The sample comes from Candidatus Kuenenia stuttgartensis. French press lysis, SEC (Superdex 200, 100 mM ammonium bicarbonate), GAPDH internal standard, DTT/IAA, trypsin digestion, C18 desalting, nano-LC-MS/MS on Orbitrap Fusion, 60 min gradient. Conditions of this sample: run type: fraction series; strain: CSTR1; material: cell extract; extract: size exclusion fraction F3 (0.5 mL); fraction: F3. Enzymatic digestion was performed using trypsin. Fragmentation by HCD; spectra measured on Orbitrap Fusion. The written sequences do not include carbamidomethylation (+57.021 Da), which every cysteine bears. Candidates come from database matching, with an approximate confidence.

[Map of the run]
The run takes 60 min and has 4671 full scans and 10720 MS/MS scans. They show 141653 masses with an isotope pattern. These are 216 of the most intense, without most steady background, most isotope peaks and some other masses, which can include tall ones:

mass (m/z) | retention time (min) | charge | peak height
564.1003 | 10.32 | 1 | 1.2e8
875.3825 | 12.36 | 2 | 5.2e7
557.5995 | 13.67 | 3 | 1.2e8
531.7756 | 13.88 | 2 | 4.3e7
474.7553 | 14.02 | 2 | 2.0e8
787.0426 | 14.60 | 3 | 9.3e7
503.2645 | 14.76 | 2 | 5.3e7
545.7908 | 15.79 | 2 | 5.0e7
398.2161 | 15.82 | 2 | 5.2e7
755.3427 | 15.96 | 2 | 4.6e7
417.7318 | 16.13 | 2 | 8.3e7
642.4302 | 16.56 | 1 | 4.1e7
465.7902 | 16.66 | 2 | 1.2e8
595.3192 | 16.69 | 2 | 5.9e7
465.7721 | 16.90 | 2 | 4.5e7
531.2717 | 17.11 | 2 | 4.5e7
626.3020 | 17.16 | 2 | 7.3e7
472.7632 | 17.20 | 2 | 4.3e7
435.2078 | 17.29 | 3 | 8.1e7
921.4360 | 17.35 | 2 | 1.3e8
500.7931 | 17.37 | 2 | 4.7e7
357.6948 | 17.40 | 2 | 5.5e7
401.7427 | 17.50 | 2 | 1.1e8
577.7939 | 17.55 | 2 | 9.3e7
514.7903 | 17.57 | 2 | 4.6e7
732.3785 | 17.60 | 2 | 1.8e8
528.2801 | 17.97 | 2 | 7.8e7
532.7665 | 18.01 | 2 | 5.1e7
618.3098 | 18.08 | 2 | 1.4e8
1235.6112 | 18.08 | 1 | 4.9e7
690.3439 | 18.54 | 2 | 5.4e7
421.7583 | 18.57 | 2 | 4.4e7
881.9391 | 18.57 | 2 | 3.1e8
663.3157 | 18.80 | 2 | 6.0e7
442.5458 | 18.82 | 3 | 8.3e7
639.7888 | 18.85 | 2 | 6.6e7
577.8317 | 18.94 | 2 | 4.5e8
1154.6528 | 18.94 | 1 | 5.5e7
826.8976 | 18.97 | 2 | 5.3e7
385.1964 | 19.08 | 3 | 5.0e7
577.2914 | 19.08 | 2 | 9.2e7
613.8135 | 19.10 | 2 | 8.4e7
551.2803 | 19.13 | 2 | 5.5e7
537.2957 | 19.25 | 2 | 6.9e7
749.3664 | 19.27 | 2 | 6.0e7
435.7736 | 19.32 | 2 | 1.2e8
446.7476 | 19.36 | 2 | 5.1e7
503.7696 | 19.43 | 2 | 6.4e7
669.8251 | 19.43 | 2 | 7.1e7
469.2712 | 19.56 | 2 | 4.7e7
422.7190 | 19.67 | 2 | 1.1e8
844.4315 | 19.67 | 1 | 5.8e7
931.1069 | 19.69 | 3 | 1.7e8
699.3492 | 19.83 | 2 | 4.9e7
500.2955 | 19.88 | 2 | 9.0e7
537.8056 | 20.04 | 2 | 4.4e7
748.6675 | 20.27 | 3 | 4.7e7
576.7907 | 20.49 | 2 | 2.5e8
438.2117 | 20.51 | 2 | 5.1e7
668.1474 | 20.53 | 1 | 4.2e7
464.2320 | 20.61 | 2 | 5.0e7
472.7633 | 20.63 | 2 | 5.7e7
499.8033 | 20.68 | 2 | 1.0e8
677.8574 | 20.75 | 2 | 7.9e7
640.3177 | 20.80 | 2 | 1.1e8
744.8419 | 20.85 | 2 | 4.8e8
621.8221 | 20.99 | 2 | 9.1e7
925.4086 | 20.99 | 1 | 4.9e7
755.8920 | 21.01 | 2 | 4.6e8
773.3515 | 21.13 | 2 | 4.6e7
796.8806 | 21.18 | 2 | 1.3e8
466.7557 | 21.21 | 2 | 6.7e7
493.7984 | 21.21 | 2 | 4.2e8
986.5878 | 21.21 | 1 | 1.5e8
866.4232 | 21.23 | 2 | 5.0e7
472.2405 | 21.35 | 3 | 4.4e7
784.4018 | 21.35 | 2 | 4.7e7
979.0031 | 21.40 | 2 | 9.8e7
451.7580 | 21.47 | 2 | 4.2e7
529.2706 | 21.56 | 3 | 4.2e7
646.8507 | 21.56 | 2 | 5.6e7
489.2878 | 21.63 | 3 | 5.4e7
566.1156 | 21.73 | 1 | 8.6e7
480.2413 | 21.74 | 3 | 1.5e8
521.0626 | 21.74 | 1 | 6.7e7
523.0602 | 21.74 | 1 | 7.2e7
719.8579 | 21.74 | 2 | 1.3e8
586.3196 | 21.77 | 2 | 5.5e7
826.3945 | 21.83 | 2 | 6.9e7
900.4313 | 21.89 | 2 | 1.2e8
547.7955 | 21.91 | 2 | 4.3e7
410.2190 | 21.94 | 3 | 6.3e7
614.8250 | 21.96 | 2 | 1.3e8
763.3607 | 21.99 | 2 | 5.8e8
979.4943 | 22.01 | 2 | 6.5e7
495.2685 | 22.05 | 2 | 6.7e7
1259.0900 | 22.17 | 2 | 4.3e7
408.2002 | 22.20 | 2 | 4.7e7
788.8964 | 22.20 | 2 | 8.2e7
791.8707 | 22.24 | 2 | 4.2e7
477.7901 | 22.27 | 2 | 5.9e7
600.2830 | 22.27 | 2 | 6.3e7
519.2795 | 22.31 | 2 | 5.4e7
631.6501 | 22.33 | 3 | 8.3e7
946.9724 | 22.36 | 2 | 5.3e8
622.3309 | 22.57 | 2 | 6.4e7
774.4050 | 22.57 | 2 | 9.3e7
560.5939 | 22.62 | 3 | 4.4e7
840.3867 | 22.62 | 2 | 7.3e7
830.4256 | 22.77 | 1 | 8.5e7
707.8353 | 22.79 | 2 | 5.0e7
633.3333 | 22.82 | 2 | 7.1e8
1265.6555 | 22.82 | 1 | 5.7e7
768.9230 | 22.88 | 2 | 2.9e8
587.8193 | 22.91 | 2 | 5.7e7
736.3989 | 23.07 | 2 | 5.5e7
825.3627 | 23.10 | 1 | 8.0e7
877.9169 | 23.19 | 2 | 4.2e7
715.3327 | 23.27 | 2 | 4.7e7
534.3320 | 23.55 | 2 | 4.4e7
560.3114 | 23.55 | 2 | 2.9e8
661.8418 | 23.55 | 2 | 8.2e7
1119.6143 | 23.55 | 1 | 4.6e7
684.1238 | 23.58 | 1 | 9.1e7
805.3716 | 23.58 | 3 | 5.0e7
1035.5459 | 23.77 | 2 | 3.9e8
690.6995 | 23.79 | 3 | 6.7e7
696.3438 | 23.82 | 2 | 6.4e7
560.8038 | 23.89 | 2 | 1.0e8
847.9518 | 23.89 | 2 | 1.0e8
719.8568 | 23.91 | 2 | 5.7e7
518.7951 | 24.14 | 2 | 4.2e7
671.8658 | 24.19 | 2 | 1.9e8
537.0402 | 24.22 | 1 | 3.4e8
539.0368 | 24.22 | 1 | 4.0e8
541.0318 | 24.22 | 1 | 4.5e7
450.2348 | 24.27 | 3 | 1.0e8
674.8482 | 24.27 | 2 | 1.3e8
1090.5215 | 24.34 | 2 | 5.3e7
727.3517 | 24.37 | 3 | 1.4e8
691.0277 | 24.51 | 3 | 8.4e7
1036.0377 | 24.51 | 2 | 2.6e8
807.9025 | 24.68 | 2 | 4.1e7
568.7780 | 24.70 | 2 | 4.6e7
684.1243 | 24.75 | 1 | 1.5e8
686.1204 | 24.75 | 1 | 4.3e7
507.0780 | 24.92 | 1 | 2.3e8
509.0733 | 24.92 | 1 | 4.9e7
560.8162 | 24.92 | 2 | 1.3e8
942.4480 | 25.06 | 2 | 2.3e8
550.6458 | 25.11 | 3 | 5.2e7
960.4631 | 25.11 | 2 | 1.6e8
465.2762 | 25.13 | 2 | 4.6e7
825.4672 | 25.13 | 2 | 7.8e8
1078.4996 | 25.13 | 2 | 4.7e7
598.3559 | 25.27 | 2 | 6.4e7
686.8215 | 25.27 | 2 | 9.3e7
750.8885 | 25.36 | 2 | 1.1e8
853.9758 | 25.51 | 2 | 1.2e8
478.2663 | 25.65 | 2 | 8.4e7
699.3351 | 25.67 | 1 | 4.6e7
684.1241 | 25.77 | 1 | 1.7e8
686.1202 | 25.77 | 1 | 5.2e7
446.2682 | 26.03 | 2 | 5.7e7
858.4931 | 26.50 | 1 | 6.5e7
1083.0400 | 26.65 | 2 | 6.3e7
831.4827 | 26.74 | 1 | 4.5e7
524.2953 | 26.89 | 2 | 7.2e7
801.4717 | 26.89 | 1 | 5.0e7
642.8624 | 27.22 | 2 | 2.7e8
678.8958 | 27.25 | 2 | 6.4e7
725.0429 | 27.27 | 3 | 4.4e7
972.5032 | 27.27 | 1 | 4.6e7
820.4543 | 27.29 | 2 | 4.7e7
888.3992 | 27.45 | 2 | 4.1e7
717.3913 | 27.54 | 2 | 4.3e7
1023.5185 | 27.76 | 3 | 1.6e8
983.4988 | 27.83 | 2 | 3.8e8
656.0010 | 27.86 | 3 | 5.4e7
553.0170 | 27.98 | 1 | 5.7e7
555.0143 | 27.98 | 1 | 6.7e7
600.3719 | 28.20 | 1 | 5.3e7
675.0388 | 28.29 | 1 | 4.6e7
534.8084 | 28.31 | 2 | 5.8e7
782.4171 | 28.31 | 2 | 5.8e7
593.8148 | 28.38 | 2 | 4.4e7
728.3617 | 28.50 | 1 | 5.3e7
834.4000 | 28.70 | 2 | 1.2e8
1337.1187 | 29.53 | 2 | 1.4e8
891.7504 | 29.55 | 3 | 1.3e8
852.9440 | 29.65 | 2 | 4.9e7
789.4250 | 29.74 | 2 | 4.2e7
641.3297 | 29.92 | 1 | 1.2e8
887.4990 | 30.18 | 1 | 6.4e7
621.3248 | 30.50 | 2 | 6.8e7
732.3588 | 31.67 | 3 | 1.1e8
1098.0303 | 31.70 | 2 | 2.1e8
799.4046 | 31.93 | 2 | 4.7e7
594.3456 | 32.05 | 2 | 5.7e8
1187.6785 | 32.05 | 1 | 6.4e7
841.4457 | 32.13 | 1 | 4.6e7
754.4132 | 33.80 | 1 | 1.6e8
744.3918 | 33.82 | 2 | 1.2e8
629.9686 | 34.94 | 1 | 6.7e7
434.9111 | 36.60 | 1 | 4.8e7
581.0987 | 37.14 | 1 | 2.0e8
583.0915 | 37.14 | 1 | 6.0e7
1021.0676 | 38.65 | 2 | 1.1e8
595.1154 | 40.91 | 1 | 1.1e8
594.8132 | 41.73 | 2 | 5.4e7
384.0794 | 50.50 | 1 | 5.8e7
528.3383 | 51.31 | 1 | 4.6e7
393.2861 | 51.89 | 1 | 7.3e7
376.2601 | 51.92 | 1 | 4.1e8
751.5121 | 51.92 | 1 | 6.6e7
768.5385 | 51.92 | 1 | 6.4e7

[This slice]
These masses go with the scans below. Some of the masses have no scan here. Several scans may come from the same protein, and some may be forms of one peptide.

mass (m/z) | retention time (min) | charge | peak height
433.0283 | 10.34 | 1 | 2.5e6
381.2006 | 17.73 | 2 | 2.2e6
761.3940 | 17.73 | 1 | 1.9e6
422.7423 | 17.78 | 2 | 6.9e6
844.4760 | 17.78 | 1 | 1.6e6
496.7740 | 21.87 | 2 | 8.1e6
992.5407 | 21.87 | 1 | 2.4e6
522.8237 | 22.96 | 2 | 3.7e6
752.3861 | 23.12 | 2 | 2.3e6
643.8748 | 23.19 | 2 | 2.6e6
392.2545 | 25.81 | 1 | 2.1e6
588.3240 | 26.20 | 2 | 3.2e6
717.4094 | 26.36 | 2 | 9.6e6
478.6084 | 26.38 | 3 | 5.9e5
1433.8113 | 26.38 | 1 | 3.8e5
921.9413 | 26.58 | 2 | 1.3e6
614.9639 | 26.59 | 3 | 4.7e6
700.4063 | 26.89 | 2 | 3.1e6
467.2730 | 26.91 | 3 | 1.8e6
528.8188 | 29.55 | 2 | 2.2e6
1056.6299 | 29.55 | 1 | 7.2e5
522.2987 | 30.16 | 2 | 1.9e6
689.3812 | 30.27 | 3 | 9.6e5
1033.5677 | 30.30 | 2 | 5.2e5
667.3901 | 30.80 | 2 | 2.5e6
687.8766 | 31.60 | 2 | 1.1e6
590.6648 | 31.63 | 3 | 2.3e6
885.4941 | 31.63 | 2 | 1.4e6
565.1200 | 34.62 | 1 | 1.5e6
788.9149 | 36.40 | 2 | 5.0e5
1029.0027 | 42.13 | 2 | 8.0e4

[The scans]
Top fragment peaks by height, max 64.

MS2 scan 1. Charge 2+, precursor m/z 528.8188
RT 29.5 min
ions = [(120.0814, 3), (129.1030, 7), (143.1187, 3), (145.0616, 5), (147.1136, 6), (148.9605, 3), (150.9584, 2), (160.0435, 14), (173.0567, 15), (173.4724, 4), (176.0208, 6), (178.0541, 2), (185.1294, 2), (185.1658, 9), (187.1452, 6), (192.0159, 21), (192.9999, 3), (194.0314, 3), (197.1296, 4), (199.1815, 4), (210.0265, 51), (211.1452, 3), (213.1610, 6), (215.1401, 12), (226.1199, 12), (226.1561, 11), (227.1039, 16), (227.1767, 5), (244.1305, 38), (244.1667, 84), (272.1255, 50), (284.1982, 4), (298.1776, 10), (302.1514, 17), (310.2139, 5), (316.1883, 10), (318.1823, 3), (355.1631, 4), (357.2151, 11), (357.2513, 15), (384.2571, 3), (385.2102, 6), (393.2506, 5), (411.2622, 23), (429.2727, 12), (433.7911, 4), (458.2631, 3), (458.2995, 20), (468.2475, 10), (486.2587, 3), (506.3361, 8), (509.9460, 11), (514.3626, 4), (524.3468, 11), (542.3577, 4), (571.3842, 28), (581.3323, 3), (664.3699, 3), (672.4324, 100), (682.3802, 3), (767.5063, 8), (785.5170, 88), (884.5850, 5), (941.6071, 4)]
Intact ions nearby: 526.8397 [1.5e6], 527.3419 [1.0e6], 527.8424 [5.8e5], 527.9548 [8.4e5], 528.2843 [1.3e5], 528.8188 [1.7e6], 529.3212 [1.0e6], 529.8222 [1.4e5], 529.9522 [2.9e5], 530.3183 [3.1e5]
Plausible peptides:
- N[Deamidated]GVLTITLPK | confident
Fragment matches: 147.11 y1; 244.17 y2; 357.25 y3; 458.30 y4; 571.38 y5; 672.43 y6; 785.52 y7; 884.59 y8; 941.61 y9; 173.06 b2; 272.13 b3; 385.21 b4; 486.26 b5; 129.10 y1-H2O; 226.16 y2-H2O; 767.51 y7-H2O; 384.26 y7-H2O^2; 433.79 y8-H2O^2; 468.25 b5-H2O; 581.33 b6-H2O; 682.38 b7-H2O; 145.06 a2; 244.13 a3; 357.22 a4; 458.26 a5; 185.17 int. VL-CO; 187.15 int. LT-CO; 197.13 int. LT-H2O; 211.15 int. LP; 213.16 int. VL; 215.14 int. LT; 298.18 int. TIT-H2O; 316.19 int. TIT; 429.27 int. LTIT

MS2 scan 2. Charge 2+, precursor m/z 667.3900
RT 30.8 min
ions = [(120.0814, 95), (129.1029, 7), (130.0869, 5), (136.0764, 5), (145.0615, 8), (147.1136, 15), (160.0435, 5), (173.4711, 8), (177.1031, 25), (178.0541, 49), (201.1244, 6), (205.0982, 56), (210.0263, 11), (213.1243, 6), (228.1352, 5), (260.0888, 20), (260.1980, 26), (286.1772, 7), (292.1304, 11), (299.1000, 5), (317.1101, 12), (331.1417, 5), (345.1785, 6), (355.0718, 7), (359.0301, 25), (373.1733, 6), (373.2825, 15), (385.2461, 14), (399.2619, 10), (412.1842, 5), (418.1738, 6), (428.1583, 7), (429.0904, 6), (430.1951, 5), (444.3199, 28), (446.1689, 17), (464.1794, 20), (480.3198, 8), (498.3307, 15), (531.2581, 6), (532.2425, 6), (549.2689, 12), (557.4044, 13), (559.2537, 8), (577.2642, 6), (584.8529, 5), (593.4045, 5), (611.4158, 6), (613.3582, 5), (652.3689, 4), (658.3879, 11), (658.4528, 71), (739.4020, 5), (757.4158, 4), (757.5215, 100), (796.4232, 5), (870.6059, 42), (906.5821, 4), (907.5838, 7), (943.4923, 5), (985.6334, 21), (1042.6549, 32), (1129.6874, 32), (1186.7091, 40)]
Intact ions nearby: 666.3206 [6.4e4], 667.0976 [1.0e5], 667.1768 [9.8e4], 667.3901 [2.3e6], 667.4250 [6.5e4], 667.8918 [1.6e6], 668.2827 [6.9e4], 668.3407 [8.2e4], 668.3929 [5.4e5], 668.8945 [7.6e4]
Plausible peptides:
- FGSGDIVTIAILK | confident
Fragment matches: 147.11 y1; 260.20 y2; 373.28 y3; 444.32 y4; 557.40 y5; 658.45 y6; 757.52 y7; 870.61 y8; 985.63 y9; 1042.65 y10; 1129.69 y11; 1186.71 y12; 205.10 b2; 292.13 b3; 464.18 b5; 577.26 b6; 129.10 y1-H2O; 130.09 y1-NH3; 584.85 y12-H2O^2; 331.14 b4-H2O; 446.17 b5-H2O; 559.25 b6-H2O; 943.49 b10-H2O; 177.10 a2; 549.27 a6; 658.39 precursor-H2O^2; 145.06 int. GS; 201.12 int. VT; 260.09 int. SGD; 286.18 int. TIA; 317.11 int. GSGD; 373.17 int. SGDI; 385.25 int. VTIA; 399.26 int. TIAI; 120.08 immonium F

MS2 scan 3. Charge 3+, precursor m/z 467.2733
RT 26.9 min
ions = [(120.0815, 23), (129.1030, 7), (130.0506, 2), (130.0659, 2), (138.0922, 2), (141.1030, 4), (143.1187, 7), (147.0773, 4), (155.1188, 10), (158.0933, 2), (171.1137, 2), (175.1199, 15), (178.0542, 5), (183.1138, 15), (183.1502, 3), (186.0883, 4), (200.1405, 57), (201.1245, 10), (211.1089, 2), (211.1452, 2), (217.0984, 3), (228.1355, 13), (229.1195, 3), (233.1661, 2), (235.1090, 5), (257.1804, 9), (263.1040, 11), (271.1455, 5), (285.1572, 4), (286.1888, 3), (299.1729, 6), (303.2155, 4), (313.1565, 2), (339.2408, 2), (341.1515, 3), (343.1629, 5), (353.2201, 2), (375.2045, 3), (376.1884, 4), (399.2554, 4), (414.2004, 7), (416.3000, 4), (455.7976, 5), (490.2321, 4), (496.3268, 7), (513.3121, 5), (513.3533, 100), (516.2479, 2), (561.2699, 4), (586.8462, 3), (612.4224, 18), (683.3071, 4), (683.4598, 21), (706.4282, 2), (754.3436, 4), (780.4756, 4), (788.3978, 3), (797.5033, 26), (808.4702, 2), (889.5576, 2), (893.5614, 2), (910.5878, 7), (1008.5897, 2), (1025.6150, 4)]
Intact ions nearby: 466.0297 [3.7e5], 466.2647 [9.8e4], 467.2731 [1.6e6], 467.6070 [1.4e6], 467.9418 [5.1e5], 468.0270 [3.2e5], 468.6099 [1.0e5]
Plausible peptides:
- NLFDLNAVPIKR | confident
Fragment matches: 175.12 y1; 303.22 y2; 416.30 y3; 513.35 y4; 257.18 y4^2; 612.42 y5; 683.46 y6; 797.50 y7; 399.26 y7^2; 910.59 y8; 455.80 y8^2; 1025.62 y9; 513.31 y9^2; 586.85 y10^2; 228.14 b2; 375.20 b3; 490.23 b4; 788.40 b7; 158.09 y1-NH3; 286.19 y2-NH3; 496.33 y4-NH3; 780.48 y7-NH3; 893.56 y8-NH3; 1008.59 y9-NH3; 211.11 b2-NH3; 200.14 a2; 143.12 int. AV-CO; 171.11 int. AV; 183.15 int. PI-CO; 186.09 int. NA; 201.12 int. DL-CO; 211.15 int. PI; 229.12 int. DL; 235.11 int. FD-CO; 263.10 int. FD; 285.16 int. NAV; 299.17 int. LNA; 339.24 int. PIK; 343.16 int. DLN; 376.19 int. LFD; 414.20 int. DLNA; 120.08 immonium F

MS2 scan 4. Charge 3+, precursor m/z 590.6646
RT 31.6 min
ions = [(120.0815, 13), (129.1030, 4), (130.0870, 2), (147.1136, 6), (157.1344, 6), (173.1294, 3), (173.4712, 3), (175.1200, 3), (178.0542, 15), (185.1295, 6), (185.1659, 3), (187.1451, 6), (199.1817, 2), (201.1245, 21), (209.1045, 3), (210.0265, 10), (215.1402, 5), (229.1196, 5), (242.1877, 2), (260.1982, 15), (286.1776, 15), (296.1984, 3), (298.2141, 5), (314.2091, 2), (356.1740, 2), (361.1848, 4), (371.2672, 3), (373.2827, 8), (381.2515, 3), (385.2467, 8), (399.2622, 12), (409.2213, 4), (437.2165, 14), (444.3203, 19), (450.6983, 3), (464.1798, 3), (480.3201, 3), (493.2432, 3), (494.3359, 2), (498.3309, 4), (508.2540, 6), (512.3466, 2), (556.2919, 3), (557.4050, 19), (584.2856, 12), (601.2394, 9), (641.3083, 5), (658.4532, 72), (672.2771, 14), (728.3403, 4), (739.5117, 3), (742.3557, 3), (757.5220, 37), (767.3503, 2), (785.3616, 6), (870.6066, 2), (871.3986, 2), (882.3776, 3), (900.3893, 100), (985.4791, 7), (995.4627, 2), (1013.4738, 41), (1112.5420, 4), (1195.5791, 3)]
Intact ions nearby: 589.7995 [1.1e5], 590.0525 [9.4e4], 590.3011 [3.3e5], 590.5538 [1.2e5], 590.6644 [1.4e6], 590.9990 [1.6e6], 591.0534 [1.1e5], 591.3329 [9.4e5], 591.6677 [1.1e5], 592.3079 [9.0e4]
Against scan 2, this peptide measures about 436.21 Da heavier. Recurring here: that scan's y1, y2, y3, y4, y5, y6, y7 and y8. Moved by the same mass: scan 2's b2 to 641.31 (b6 here), b3 to 728.34 (b7 here), b5 to 900.39 (b9 here), b6 to 1013.47 (b10 here).
Plausible peptides:
- DIAHFGSGDIVTIAILK | confident
Fragment matches: 147.11 y1; 260.20 y2; 373.28 y3; 187.15 y3^2; 444.32 y4; 557.41 y5; 658.45 y6; 757.52 y7; 870.61 y8; 229.12 b2; 437.22 b4; 584.29 b5; 641.31 b6; 728.34 b7; 785.36 b8; 900.39 b9; 450.70 b9^2; 1013.47 b10; 1112.54 b11; 129.10 y1-H2O; 130.09 y1-NH3; 242.19 y2-H2O; 739.51 y7-H2O; 767.35 b8-H2O; 882.38 b9-H2O; 995.46 b10-H2O; 1195.58 b12-H2O; 201.12 a2; 409.22 a4; 556.29 a5; 985.48 a10; 209.10 int. AH; 215.14 int. TI; 286.18 int. TIA; 296.20 int. IVT-H2O; 314.21 int. IVT; 356.17 int. AHF; 385.25 int. VTIA; 399.26 int. TIAI; 120.08 immonium F
Probable second peptide in the scan: AIIDKEFKPSNEIESFFADR/4 at m/z 589.80, with 175.12 y1; 185.13 b2; 298.21 b3; 361.18 y3; 508.25 y4; 742.36 y6; 871.40 y7

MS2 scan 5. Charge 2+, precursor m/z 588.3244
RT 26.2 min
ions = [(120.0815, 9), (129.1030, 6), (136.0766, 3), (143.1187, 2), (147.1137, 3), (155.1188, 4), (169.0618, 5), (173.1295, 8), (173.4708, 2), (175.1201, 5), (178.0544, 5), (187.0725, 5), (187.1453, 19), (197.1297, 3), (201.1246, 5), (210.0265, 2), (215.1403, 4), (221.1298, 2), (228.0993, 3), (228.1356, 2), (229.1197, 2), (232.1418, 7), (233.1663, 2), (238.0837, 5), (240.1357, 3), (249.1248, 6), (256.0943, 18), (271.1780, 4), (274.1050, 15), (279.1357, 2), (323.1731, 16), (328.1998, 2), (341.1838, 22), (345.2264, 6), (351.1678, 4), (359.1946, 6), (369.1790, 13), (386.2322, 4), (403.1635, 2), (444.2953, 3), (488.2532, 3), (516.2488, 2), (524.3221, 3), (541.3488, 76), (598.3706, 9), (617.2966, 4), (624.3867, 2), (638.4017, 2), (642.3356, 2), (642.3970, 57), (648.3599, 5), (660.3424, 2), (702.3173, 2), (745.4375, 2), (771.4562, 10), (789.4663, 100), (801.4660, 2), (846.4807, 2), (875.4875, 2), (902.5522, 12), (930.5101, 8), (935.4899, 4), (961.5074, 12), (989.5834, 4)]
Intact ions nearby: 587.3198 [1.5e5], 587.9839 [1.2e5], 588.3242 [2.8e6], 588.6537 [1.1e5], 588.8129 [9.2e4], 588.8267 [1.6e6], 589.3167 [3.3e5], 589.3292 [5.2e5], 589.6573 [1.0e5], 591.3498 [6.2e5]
Plausible peptides:
- EGSIFTPVIGR | confident
Fragment matches: 175.12 y1; 232.14 y2; 345.23 y3; 444.30 y4; 541.35 y5; 271.18 y5^2; 642.40 y6; 789.47 y7; 902.55 y8; 989.58 y9; 187.07 b2; 274.11 b3; 328.20 y3-NH3; 524.32 y5-NH3; 624.39 y6-H2O; 771.46 y7-H2O; 386.23 y7-H2O^2; 169.06 b2-H2O; 256.09 b3-H2O; 369.18 b4-H2O; 516.25 b5-H2O; 617.30 b6-H2O; 173.13 int. SI-CO; 197.13 int. PV; 201.12 int. SI; 221.13 int. FT-CO; 249.12 int. FT; 120.08 immonium F

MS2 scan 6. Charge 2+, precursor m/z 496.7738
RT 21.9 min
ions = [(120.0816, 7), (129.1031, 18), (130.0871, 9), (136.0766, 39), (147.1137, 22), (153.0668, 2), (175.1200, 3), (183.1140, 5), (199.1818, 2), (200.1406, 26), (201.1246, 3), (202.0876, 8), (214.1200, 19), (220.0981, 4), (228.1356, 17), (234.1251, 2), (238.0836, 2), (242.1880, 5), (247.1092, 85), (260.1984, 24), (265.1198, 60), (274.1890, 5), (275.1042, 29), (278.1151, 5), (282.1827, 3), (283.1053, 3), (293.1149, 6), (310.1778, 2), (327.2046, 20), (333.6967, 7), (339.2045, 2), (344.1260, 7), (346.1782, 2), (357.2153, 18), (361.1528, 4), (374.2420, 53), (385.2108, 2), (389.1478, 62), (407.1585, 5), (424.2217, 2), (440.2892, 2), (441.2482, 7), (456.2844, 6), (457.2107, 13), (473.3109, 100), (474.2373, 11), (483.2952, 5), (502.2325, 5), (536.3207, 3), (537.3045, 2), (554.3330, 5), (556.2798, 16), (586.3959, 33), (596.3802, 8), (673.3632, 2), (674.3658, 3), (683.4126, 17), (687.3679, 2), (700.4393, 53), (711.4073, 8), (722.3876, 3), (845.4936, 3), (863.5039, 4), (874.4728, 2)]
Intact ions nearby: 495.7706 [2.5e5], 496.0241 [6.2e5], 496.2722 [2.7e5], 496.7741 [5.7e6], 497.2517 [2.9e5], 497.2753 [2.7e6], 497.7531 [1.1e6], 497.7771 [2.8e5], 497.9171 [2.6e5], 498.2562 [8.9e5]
Plausible peptides:
- EYNIVNLK | confident
Fragment matches: 147.11 y1; 260.20 y2; 374.24 y3; 473.31 y4; 586.40 y5; 700.44 y6; 863.50 y7; 293.11 b2; 407.16 b3; 129.10 y1-H2O; 130.09 y1-NH3; 242.19 y2-H2O; 357.22 y3-NH3; 456.28 y4-NH3; 683.41 y6-NH3; 275.10 b2-H2O; 389.15 b3-H2O; 502.23 b4-H2O; 265.12 a2; 200.14 int. NI-CO; 214.12 int. VN; 228.14 int. NI; 278.12 int. YN; 327.20 int. NIV; 440.29 int. IVNL; 441.25 int. NIVN; 136.08 immonium Y

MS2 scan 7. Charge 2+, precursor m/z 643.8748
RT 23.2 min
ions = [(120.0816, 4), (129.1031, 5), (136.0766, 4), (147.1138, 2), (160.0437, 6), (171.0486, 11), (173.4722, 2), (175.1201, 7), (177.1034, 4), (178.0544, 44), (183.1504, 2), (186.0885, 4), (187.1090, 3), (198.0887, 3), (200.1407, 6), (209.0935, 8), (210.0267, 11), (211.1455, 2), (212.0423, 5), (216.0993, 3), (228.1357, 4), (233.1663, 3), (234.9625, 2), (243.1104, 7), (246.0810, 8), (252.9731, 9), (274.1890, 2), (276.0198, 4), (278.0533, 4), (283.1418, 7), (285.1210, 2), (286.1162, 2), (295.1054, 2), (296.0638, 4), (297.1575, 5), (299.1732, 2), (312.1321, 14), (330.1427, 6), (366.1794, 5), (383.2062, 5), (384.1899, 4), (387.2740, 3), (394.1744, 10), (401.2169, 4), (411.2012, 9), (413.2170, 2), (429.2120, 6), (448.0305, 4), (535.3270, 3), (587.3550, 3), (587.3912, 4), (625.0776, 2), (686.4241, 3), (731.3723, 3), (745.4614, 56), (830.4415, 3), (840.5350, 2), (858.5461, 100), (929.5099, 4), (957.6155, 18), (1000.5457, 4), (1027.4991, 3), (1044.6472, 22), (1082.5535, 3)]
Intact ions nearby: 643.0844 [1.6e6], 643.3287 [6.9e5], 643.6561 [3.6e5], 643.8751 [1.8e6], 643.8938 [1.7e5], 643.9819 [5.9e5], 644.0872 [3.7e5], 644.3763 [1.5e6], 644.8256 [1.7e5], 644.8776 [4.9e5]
Plausible peptides:
- GGQSVITGSIIVR | confident
Fragment matches: 175.12 y1; 274.19 y2; 387.27 y3; 587.39 y5; 745.46 y7; 858.55 y8; 957.62 y9; 1044.65 y10; 243.11 b3; 330.14 b4; 429.21 b5; 840.54 y8-H2O; 312.13 b4-H2O; 411.20 b5-H2O; 401.22 a5; 186.09 int. GQ; 187.11 int. SV; 198.09 int. QS-H2O; 216.10 int. QS

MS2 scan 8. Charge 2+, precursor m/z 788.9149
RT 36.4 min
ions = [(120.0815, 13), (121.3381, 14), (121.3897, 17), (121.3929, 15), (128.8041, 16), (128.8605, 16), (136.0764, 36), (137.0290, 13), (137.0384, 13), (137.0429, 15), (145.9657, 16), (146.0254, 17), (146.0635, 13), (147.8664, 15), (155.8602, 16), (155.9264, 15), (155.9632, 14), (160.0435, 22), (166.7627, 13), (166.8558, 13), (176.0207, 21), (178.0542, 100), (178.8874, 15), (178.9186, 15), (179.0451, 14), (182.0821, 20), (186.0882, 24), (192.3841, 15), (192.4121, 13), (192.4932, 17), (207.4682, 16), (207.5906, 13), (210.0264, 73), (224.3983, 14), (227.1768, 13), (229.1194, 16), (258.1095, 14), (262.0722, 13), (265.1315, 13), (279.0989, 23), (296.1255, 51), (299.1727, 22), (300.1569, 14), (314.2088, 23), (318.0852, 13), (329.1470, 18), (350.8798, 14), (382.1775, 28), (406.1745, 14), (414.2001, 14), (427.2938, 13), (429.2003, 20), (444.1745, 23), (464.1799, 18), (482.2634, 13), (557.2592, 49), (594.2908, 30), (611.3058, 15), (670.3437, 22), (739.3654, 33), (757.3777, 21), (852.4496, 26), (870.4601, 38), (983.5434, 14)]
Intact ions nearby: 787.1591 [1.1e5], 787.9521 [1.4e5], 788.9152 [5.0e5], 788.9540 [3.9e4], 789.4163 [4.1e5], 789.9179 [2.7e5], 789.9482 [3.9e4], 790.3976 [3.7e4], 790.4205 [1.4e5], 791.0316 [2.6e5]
Plausible peptides:
- IDAEQISLILGQNY | confident
Fragment matches: 182.08 y1; 296.13 y2; 594.29 y5; 229.12 b2; 300.16 b3; 429.20 b4; 557.26 b5; 670.34 b6; 757.38 b7; 870.46 b8; 983.54 b9; 279.10 y2-NH3; 406.17 y3-H2O; 464.18 y4-NH3; 739.37 b7-H2O; 852.45 b8-H2O; 299.17 int. LGQ; 314.21 int. ISL; 329.15 int. AEQ; 427.29 int. ISLI; 444.17 int. DAEQ; 136.08 immonium Y

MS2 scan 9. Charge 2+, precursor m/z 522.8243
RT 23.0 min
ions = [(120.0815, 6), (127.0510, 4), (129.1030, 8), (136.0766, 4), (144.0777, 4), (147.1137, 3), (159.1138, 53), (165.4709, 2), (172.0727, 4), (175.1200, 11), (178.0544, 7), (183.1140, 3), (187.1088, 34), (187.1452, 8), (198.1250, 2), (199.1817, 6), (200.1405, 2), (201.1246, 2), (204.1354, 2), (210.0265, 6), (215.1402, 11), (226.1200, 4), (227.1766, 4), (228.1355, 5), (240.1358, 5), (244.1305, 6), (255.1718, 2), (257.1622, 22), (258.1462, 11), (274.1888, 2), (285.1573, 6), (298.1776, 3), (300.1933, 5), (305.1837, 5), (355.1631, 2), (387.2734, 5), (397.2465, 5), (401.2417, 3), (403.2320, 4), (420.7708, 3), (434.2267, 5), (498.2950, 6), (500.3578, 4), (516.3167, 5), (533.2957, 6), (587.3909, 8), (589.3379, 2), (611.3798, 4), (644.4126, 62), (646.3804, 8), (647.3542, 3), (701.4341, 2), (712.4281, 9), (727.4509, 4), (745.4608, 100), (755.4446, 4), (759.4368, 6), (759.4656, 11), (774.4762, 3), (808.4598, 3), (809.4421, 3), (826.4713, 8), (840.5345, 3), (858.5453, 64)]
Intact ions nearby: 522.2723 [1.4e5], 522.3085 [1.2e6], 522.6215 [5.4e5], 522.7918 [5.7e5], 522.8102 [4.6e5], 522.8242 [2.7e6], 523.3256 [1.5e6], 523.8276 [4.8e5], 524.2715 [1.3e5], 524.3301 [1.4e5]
Compared with scan 7, this peptide measures about 242.10 Da lighter. Recurring here: scan 7's y1, y2, y3, y5, y7 and y8. Moved by the same mass: scan 7's b5 to 187.11 (b2 here).
Plausible peptides:
- SVITGSIIVR | confident
Fragment matches: 175.12 y1; 274.19 y2; 387.27 y3; 500.36 y4; 587.39 y5; 644.41 y6; 745.46 y7; 858.55 y8; 187.11 b2; 300.19 b3; 401.24 b4; 257.16 y2-NH3; 727.45 y7-H2O; 840.53 y8-H2O; 420.77 y8-H2O^2; 159.11 a2; 183.11 int. SI-H2O; 187.15 int. IT-CO; 199.18 int. II-CO; 201.12 int. SI; 215.14 int. IT; 227.18 int. II; 240.14 int. GSI-H2O; 258.15 int. GSI

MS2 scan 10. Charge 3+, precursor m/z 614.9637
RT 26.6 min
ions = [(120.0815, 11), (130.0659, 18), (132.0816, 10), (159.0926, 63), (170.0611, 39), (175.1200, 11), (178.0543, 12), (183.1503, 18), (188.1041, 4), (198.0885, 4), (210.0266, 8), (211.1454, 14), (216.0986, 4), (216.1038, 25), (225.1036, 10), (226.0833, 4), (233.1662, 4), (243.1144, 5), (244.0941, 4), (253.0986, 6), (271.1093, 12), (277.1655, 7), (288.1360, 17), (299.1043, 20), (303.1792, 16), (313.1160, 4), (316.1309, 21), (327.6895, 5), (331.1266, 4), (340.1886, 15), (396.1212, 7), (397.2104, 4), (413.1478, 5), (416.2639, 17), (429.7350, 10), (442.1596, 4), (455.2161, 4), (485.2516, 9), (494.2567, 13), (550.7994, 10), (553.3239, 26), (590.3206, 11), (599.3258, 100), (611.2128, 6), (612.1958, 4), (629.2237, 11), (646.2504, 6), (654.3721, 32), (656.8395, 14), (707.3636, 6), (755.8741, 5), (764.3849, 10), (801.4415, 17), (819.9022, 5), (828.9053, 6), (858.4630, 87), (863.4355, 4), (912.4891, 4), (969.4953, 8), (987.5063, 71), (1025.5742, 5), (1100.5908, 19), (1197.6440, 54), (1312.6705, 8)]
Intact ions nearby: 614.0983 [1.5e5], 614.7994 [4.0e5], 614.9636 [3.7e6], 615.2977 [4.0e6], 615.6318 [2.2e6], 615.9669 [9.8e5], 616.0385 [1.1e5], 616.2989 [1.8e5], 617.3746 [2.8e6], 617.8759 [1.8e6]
Plausible peptides:
- WENTDPLEGFTHIQR | confident
Fragment matches: 175.12 y1; 303.18 y2; 416.26 y3; 553.32 y4; 277.17 y4^2; 654.37 y5; 327.69 y5^2; 801.44 y6; 858.46 y7; 429.74 y7^2; 987.51 y8; 494.26 y8^2; 1100.59 y9; 550.80 y9^2; 1197.64 y10; 599.33 y10^2; 1312.67 y11; 656.84 y11^2; 707.36 y12^2; 764.38 y13^2; 828.91 y14^2; 316.13 b2; 646.25 b5; 969.50 y8-H2O; 485.25 y8-H2O^2; 590.32 y10-H2O^2; 755.87 y13-NH3^2; 819.90 y14-H2O^2; 413.15 b3-NH3; 629.22 b5-NH3; 288.14 a2; 183.15 int. PL-CO; 188.10 int. NT-CO; 198.09 int. NT-H2O; 211.15 int. PL; 216.10 int. NT; 226.08 int. EN-H2O; 244.09 int. EN; 313.12 int. NTD-H2O; 331.13 int. NTD; 340.19 int. PLE; 397.21 int. PLEG; 455.22 int. DPLE; 120.08 immonium F; 159.09 immonium W

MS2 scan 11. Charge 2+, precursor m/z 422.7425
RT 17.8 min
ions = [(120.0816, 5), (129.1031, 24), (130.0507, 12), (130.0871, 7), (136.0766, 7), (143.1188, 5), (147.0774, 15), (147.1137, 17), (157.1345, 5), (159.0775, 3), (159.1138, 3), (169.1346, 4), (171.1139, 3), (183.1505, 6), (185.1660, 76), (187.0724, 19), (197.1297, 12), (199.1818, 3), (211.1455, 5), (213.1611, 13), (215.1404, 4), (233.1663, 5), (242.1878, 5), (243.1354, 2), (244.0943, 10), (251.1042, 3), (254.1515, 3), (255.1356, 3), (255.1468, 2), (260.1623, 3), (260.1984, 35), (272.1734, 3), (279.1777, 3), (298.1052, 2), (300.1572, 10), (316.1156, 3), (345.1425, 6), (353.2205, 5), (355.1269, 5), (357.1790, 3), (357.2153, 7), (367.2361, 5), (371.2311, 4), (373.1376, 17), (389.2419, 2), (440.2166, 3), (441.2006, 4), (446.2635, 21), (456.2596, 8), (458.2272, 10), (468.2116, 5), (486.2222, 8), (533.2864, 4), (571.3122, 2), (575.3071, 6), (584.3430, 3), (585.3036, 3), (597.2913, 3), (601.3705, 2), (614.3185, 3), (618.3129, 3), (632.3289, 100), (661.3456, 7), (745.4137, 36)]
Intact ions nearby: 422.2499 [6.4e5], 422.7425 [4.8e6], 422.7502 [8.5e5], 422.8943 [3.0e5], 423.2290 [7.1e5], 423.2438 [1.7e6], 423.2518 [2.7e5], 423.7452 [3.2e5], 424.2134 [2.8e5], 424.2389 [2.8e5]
Plausible peptides:
- VLGEGELK | confident
Fragment matches: 147.11 y1; 260.20 y2; 389.24 y3; 446.26 y4; 575.31 y5; 632.33 y6; 745.41 y7; 213.16 b2; 129.10 y1-H2O; 130.09 y1-NH3; 371.23 y3-H2O; 614.32 y6-H2O; 185.17 a2; 242.19 a3; 143.12 int. LG-CO; 159.08 int. GE-CO; 171.11 int. LG; 187.07 int. GE; 215.14 int. EL-CO; 243.14 int. EL; 244.09 int. GEG; 298.11 int. EGE-H2O; 300.16 int. LGE; 316.12 int. EGE; 357.18 int. LGEG; 373.14 int. GEGE

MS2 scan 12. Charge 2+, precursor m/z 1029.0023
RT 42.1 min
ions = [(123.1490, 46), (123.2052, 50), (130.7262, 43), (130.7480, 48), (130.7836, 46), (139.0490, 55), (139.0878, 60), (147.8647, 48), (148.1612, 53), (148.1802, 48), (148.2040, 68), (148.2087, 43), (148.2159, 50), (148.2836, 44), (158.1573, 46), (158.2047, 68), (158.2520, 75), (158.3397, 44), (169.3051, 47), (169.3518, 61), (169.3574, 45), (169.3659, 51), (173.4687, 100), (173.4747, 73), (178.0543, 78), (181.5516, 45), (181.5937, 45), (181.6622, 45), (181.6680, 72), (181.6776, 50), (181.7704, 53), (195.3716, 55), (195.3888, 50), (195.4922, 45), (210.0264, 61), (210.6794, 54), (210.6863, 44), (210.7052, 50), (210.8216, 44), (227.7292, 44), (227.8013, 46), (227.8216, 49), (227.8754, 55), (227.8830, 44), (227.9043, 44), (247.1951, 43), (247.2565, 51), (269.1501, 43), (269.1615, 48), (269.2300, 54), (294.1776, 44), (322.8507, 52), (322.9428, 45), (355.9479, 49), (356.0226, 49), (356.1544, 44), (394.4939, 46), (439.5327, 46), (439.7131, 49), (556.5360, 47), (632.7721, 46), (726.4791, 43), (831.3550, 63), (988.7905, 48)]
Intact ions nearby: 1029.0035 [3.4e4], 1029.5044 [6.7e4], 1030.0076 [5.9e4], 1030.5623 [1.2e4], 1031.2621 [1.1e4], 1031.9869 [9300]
Plausible peptides: unassigned

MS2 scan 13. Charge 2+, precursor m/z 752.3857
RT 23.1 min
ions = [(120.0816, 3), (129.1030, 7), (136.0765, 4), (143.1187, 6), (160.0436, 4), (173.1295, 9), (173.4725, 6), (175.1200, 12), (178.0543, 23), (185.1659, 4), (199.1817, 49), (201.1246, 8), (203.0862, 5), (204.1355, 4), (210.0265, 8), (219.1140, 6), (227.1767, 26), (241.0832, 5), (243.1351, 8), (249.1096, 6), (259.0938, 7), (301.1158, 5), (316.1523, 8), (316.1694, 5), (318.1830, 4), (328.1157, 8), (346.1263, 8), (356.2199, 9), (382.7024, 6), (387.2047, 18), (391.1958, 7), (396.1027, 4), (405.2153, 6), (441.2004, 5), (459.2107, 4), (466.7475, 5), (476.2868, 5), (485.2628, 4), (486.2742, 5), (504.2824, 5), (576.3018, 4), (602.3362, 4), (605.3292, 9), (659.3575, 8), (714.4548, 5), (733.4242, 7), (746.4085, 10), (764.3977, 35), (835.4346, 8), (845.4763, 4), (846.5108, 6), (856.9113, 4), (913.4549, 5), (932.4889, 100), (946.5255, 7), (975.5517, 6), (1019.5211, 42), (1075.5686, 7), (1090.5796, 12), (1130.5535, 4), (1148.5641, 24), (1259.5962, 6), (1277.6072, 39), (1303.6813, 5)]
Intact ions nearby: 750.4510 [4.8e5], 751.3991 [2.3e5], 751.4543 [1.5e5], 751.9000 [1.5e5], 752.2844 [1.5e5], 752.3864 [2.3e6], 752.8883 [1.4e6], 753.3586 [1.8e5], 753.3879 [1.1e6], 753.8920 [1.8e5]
Plausible peptides:
- LIEESPAPYITDR | confident
Fragment matches: 175.12 y1; 391.20 y3; 504.28 y4; 764.40 y6; 382.70 y6^2; 835.43 y7; 932.49 y8; 466.75 y8^2; 1019.52 y9; 1148.56 y10; 1277.61 y11; 227.18 b2; 356.22 b3; 485.26 b4; 486.27 y4-H2O; 1130.55 y10-H2O; 1259.60 y11-H2O; 199.18 a2; 241.08 int. EE-H2O; 243.14 int. IE; 259.09 int. EE; 328.12 int. EES-H2O; 346.13 int. EES; 459.21 int. IEES; 136.08 immonium Y

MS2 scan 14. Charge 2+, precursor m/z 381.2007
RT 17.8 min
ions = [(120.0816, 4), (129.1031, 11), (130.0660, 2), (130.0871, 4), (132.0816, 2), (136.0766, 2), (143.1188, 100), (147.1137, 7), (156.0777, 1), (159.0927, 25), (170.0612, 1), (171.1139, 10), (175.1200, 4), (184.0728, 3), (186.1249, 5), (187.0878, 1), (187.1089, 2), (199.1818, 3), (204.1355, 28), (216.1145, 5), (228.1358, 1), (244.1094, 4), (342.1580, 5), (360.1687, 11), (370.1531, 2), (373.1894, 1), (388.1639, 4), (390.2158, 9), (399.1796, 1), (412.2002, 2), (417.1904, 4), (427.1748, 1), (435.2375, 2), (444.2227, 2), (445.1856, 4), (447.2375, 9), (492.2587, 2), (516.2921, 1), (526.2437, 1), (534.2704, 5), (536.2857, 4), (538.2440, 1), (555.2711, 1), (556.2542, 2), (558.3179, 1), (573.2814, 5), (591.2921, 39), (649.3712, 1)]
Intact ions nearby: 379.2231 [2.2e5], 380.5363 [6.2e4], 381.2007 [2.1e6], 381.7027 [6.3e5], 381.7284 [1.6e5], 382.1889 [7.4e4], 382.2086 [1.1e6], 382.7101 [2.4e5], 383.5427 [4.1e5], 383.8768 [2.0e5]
Plausible peptides:
- GIGSGWGK | fairly confident
Fragment matches: 147.11 y1; 204.14 y2; 390.22 y3; 447.24 y4; 534.27 y5; 591.29 y6; 171.11 b2; 228.14 b3; 129.10 y1-H2O; 130.09 y1-NH3; 186.12 y2-H2O; 187.11 y2-NH3; 373.19 y3-NH3; 573.28 y6-H2O; 143.12 a2; 216.11 int. GW-CO; 244.11 int. GW; 388.16 int. GSGW; 159.09 immonium W

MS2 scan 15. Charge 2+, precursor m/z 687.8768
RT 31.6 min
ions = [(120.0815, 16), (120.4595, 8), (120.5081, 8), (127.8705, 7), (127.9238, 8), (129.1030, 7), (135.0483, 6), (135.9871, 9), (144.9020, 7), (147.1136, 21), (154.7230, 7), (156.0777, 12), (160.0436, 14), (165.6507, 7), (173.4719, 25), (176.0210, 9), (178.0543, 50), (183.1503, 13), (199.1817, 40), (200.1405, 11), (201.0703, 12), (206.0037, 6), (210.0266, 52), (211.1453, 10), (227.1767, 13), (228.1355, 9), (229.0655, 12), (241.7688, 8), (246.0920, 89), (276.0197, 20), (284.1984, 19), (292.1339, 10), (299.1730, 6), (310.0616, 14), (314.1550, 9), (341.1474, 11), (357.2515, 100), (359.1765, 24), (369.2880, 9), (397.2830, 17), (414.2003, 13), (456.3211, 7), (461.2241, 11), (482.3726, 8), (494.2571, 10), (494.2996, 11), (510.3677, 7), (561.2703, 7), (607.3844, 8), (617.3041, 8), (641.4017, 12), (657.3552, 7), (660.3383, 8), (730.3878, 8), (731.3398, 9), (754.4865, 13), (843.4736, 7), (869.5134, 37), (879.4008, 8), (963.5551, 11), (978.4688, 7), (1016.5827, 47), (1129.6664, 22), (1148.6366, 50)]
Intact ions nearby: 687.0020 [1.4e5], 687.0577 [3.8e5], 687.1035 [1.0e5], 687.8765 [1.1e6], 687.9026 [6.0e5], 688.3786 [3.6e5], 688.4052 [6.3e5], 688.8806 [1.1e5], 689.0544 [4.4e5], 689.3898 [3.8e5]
Plausible peptides:
- MNLFDLNAVPIK | confident
Fragment matches: 147.11 y1; 357.25 y3; 456.32 y4; 641.40 y6; 754.49 y7; 869.51 y8; 1016.58 y9; 1129.67 y10; 246.09 b2; 359.18 b3; 129.10 y1-H2O; 229.07 b2-NH3; 299.17 int. LNA; 414.20 int. DLNA; 120.08 immonium F

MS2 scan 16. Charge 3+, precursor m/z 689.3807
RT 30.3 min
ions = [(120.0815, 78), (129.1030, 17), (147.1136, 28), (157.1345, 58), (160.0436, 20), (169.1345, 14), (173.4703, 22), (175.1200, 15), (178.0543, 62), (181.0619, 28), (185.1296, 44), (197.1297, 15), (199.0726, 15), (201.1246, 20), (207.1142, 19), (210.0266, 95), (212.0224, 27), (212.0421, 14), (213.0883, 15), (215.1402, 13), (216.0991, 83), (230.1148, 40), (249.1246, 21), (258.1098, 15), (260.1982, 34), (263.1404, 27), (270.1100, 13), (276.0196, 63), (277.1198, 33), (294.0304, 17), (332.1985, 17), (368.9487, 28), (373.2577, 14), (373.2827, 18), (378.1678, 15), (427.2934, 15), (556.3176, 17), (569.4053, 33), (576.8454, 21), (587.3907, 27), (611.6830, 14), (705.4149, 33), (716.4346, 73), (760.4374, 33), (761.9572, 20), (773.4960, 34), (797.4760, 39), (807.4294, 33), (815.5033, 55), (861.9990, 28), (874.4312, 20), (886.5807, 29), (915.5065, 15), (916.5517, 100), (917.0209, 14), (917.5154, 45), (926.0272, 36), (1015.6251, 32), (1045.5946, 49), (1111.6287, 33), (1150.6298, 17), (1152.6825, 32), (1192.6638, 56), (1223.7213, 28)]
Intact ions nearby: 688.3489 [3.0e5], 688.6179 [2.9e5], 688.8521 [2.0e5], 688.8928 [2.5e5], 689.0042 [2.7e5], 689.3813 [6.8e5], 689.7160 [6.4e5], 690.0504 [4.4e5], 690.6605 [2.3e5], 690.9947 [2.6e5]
Plausible peptides:
- SQQEALSVAHEIGFPVIIK | confident
Fragment matches: 147.11 y1; 260.20 y2; 373.28 y3; 569.41 y5; 773.50 y7; 886.58 y8; 1015.63 y9; 1152.68 y10; 576.85 y10^2; 1223.72 y11; 705.41 y13^2; 761.96 y14^2; 797.48 y15^2; 862.00 y16^2; 926.03 y17^2; 216.10 b2; 129.10 y1-H2O; 917.02 y17-H2O^2; 917.52 y17-NH3^2; 199.07 b2-NH3; 120.08 immonium F
Probable second peptide in the scan: AIFETVETIVVR/2 at m/z 688.89, with 175.12 y1; 185.13 b2; 332.20 b3; 373.26 y3; 587.39 y5; 716.43 y6; 815.50 y7; 916.55 y8; 1045.59 y9; 1192.66 y10

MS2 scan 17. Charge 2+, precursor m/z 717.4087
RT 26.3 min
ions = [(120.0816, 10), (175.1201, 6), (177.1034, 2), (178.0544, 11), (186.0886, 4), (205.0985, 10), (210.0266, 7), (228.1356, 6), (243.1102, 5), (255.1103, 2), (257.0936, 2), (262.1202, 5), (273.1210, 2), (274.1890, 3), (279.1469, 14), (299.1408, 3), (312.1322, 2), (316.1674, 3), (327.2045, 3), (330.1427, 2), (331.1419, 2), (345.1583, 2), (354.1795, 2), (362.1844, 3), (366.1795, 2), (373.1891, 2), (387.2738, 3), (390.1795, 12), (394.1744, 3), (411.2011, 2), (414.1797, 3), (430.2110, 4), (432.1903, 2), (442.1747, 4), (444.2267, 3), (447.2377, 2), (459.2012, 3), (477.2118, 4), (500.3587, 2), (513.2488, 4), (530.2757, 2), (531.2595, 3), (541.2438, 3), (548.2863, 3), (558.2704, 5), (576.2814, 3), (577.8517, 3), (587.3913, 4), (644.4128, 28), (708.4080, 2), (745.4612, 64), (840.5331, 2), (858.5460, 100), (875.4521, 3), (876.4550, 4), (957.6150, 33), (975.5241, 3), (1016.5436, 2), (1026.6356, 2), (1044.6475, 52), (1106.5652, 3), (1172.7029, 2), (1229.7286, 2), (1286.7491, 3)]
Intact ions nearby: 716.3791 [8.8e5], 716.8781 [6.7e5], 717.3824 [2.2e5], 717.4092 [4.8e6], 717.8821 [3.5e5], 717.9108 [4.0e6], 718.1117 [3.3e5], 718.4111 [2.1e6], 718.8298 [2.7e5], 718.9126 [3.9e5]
Relative to scan 7, this peptide measures about 147.07 Da heavier. Recurring here: that scan's y1, y2, y3, y5, y7, y8, y9 and y10. Moved by the same mass: scan 7's b3 to 390.18 (b4 here), b4 to 477.21 (b5 here), b5 to 576.28 (b6 here).
Plausible peptides:
- FGGQSVITGSIIVR | confident
Fragment matches: 175.12 y1; 274.19 y2; 387.27 y3; 500.36 y4; 587.39 y5; 644.41 y6; 745.46 y7; 858.55 y8; 957.62 y9; 1044.65 y10; 1172.70 y11; 1229.73 y12; 1286.75 y13; 205.10 b2; 262.12 b3; 390.18 b4; 477.21 b5; 576.28 b6; 840.53 y8-H2O; 1026.64 y10-H2O; 577.85 y11-H2O^2; 459.20 b5-H2O; 558.27 b6-H2O; 177.10 a2; 362.18 a4; 548.29 a6; 708.41 precursor-H2O^2; 186.09 int. GQ; 243.11 int. GGQ; 255.11 int. GQS-H2O; 273.12 int. GQS; 330.14 int. GGQS; 120.08 immonium F

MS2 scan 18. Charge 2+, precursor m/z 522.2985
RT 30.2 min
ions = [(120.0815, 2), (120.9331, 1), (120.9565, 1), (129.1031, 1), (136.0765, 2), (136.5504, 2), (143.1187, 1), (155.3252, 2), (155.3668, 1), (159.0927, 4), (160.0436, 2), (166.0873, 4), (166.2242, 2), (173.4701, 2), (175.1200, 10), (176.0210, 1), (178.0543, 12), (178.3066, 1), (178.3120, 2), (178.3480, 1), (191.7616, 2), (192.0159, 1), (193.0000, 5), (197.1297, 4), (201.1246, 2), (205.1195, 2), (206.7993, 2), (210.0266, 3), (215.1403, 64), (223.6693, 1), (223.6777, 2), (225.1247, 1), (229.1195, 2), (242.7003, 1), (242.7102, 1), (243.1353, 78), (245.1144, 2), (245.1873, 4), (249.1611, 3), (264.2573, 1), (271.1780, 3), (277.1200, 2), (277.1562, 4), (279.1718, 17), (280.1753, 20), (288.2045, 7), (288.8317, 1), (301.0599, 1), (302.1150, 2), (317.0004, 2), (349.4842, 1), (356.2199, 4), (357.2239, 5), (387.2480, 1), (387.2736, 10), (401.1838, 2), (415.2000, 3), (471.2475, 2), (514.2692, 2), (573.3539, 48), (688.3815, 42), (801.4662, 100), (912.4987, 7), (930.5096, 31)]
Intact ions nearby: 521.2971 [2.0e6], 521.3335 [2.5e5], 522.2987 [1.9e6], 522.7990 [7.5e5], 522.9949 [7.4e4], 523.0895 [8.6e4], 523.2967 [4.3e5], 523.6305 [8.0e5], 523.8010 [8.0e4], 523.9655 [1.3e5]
Plausible peptides: no reliable match

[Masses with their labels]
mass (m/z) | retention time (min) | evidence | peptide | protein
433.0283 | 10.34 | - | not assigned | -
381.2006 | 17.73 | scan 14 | GIGSGWGK | rplO
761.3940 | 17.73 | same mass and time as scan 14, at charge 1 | GIGSGWGK | rplO
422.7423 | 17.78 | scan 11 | VLGEGELK | rplO
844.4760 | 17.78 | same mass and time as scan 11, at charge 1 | VLGEGELK | rplO
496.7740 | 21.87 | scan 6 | EYNIVNLK | rplO
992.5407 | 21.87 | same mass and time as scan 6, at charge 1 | EYNIVNLK | rplO
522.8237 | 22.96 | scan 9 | SVITGSIIVR | rpmA
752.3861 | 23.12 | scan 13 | LIEESPAPYITDR | accC
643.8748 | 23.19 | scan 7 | GGQSVITGSIIVR | rpmA
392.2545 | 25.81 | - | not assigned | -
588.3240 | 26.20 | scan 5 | EGSIFTPVIGR | corA
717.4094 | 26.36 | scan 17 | FGGQSVITGSIIVR | rpmA
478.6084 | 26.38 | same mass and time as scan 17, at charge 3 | FGGQSVITGSIIVR | rpmA
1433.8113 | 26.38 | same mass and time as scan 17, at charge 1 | FGGQSVITGSIIVR | rpmA
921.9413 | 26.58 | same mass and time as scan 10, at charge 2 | WENTDPLEGFTHIQR | Small heat shock protein-like protein (A0A2C9CGA0)
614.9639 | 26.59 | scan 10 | WENTDPLEGFTHIQR | Small heat shock protein-like protein (A0A2C9CGA0)
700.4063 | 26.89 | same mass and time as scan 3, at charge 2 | NLFDLNAVPIKR | rplO
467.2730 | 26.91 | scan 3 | NLFDLNAVPIKR | rplO
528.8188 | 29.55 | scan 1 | N[Deamidated]GVLTITLPK | Small heat shock protein-like protein (A0A2C9CGA0)
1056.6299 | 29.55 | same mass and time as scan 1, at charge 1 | N[Deamidated]GVLTITLPK | Small heat shock protein-like protein (A0A2C9CGA0)
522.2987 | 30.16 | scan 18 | not assigned | -
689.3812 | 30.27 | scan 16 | SQQEALSVAHEIGFPVIIK | accC
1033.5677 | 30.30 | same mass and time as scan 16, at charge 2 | SQQEALSVAHEIGFPVIIK | accC
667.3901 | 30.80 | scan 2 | FGSGDIVTIAILK | rplO
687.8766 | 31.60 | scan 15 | MNLFDLNAVPIK | rplO
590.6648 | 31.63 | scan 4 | DIAHFGSGDIVTIAILK | rplO
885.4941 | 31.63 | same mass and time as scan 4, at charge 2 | DIAHFGSGDIVTIAILK | rplO
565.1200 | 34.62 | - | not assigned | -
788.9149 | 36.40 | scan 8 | IDAEQISLILGQNY | corA
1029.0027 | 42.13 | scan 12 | not assigned | -

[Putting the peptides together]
- Scans 1 and 10: 2 peptides of Small heat shock protein-like protein (hsp_3, A0A2C9CGA0, Kuenenia stuttgartiensis). These scans cover residues 6-20 and 126-135 of its 149 residues.
- Scans 2, 3, 4, 6, 11, 14 and 15: 7 peptides of Large ribosomal subunit protein uL15 (rplO, Q1Q158, Kuenenia stuttgartiensis). These scans cover residues 1-13, 22-29, 73-97 and 111-118 of its 147 residues.
- Scans 5 and 8: 2 peptides of Magnesium transport protein CorA (corA, Q1PV02, Kuenenia stuttgartiensis). These scans cover residues 125-138 and 146-156 of its 354 residues.
- Scans 7, 9 and 17: 3 peptides of Large ribosomal subunit protein bL27 (rpmA, Q1PY02, Kuenenia stuttgartiensis). These scans cover residues 26-39 of its 82 residues.
- Scans 13 and 16: 2 peptides of Biotin carboxylase (accC, Q1Q0S1, Kuenenia stuttgartiensis). These scans cover residues 140-158 and 238-250 of its 448 residues.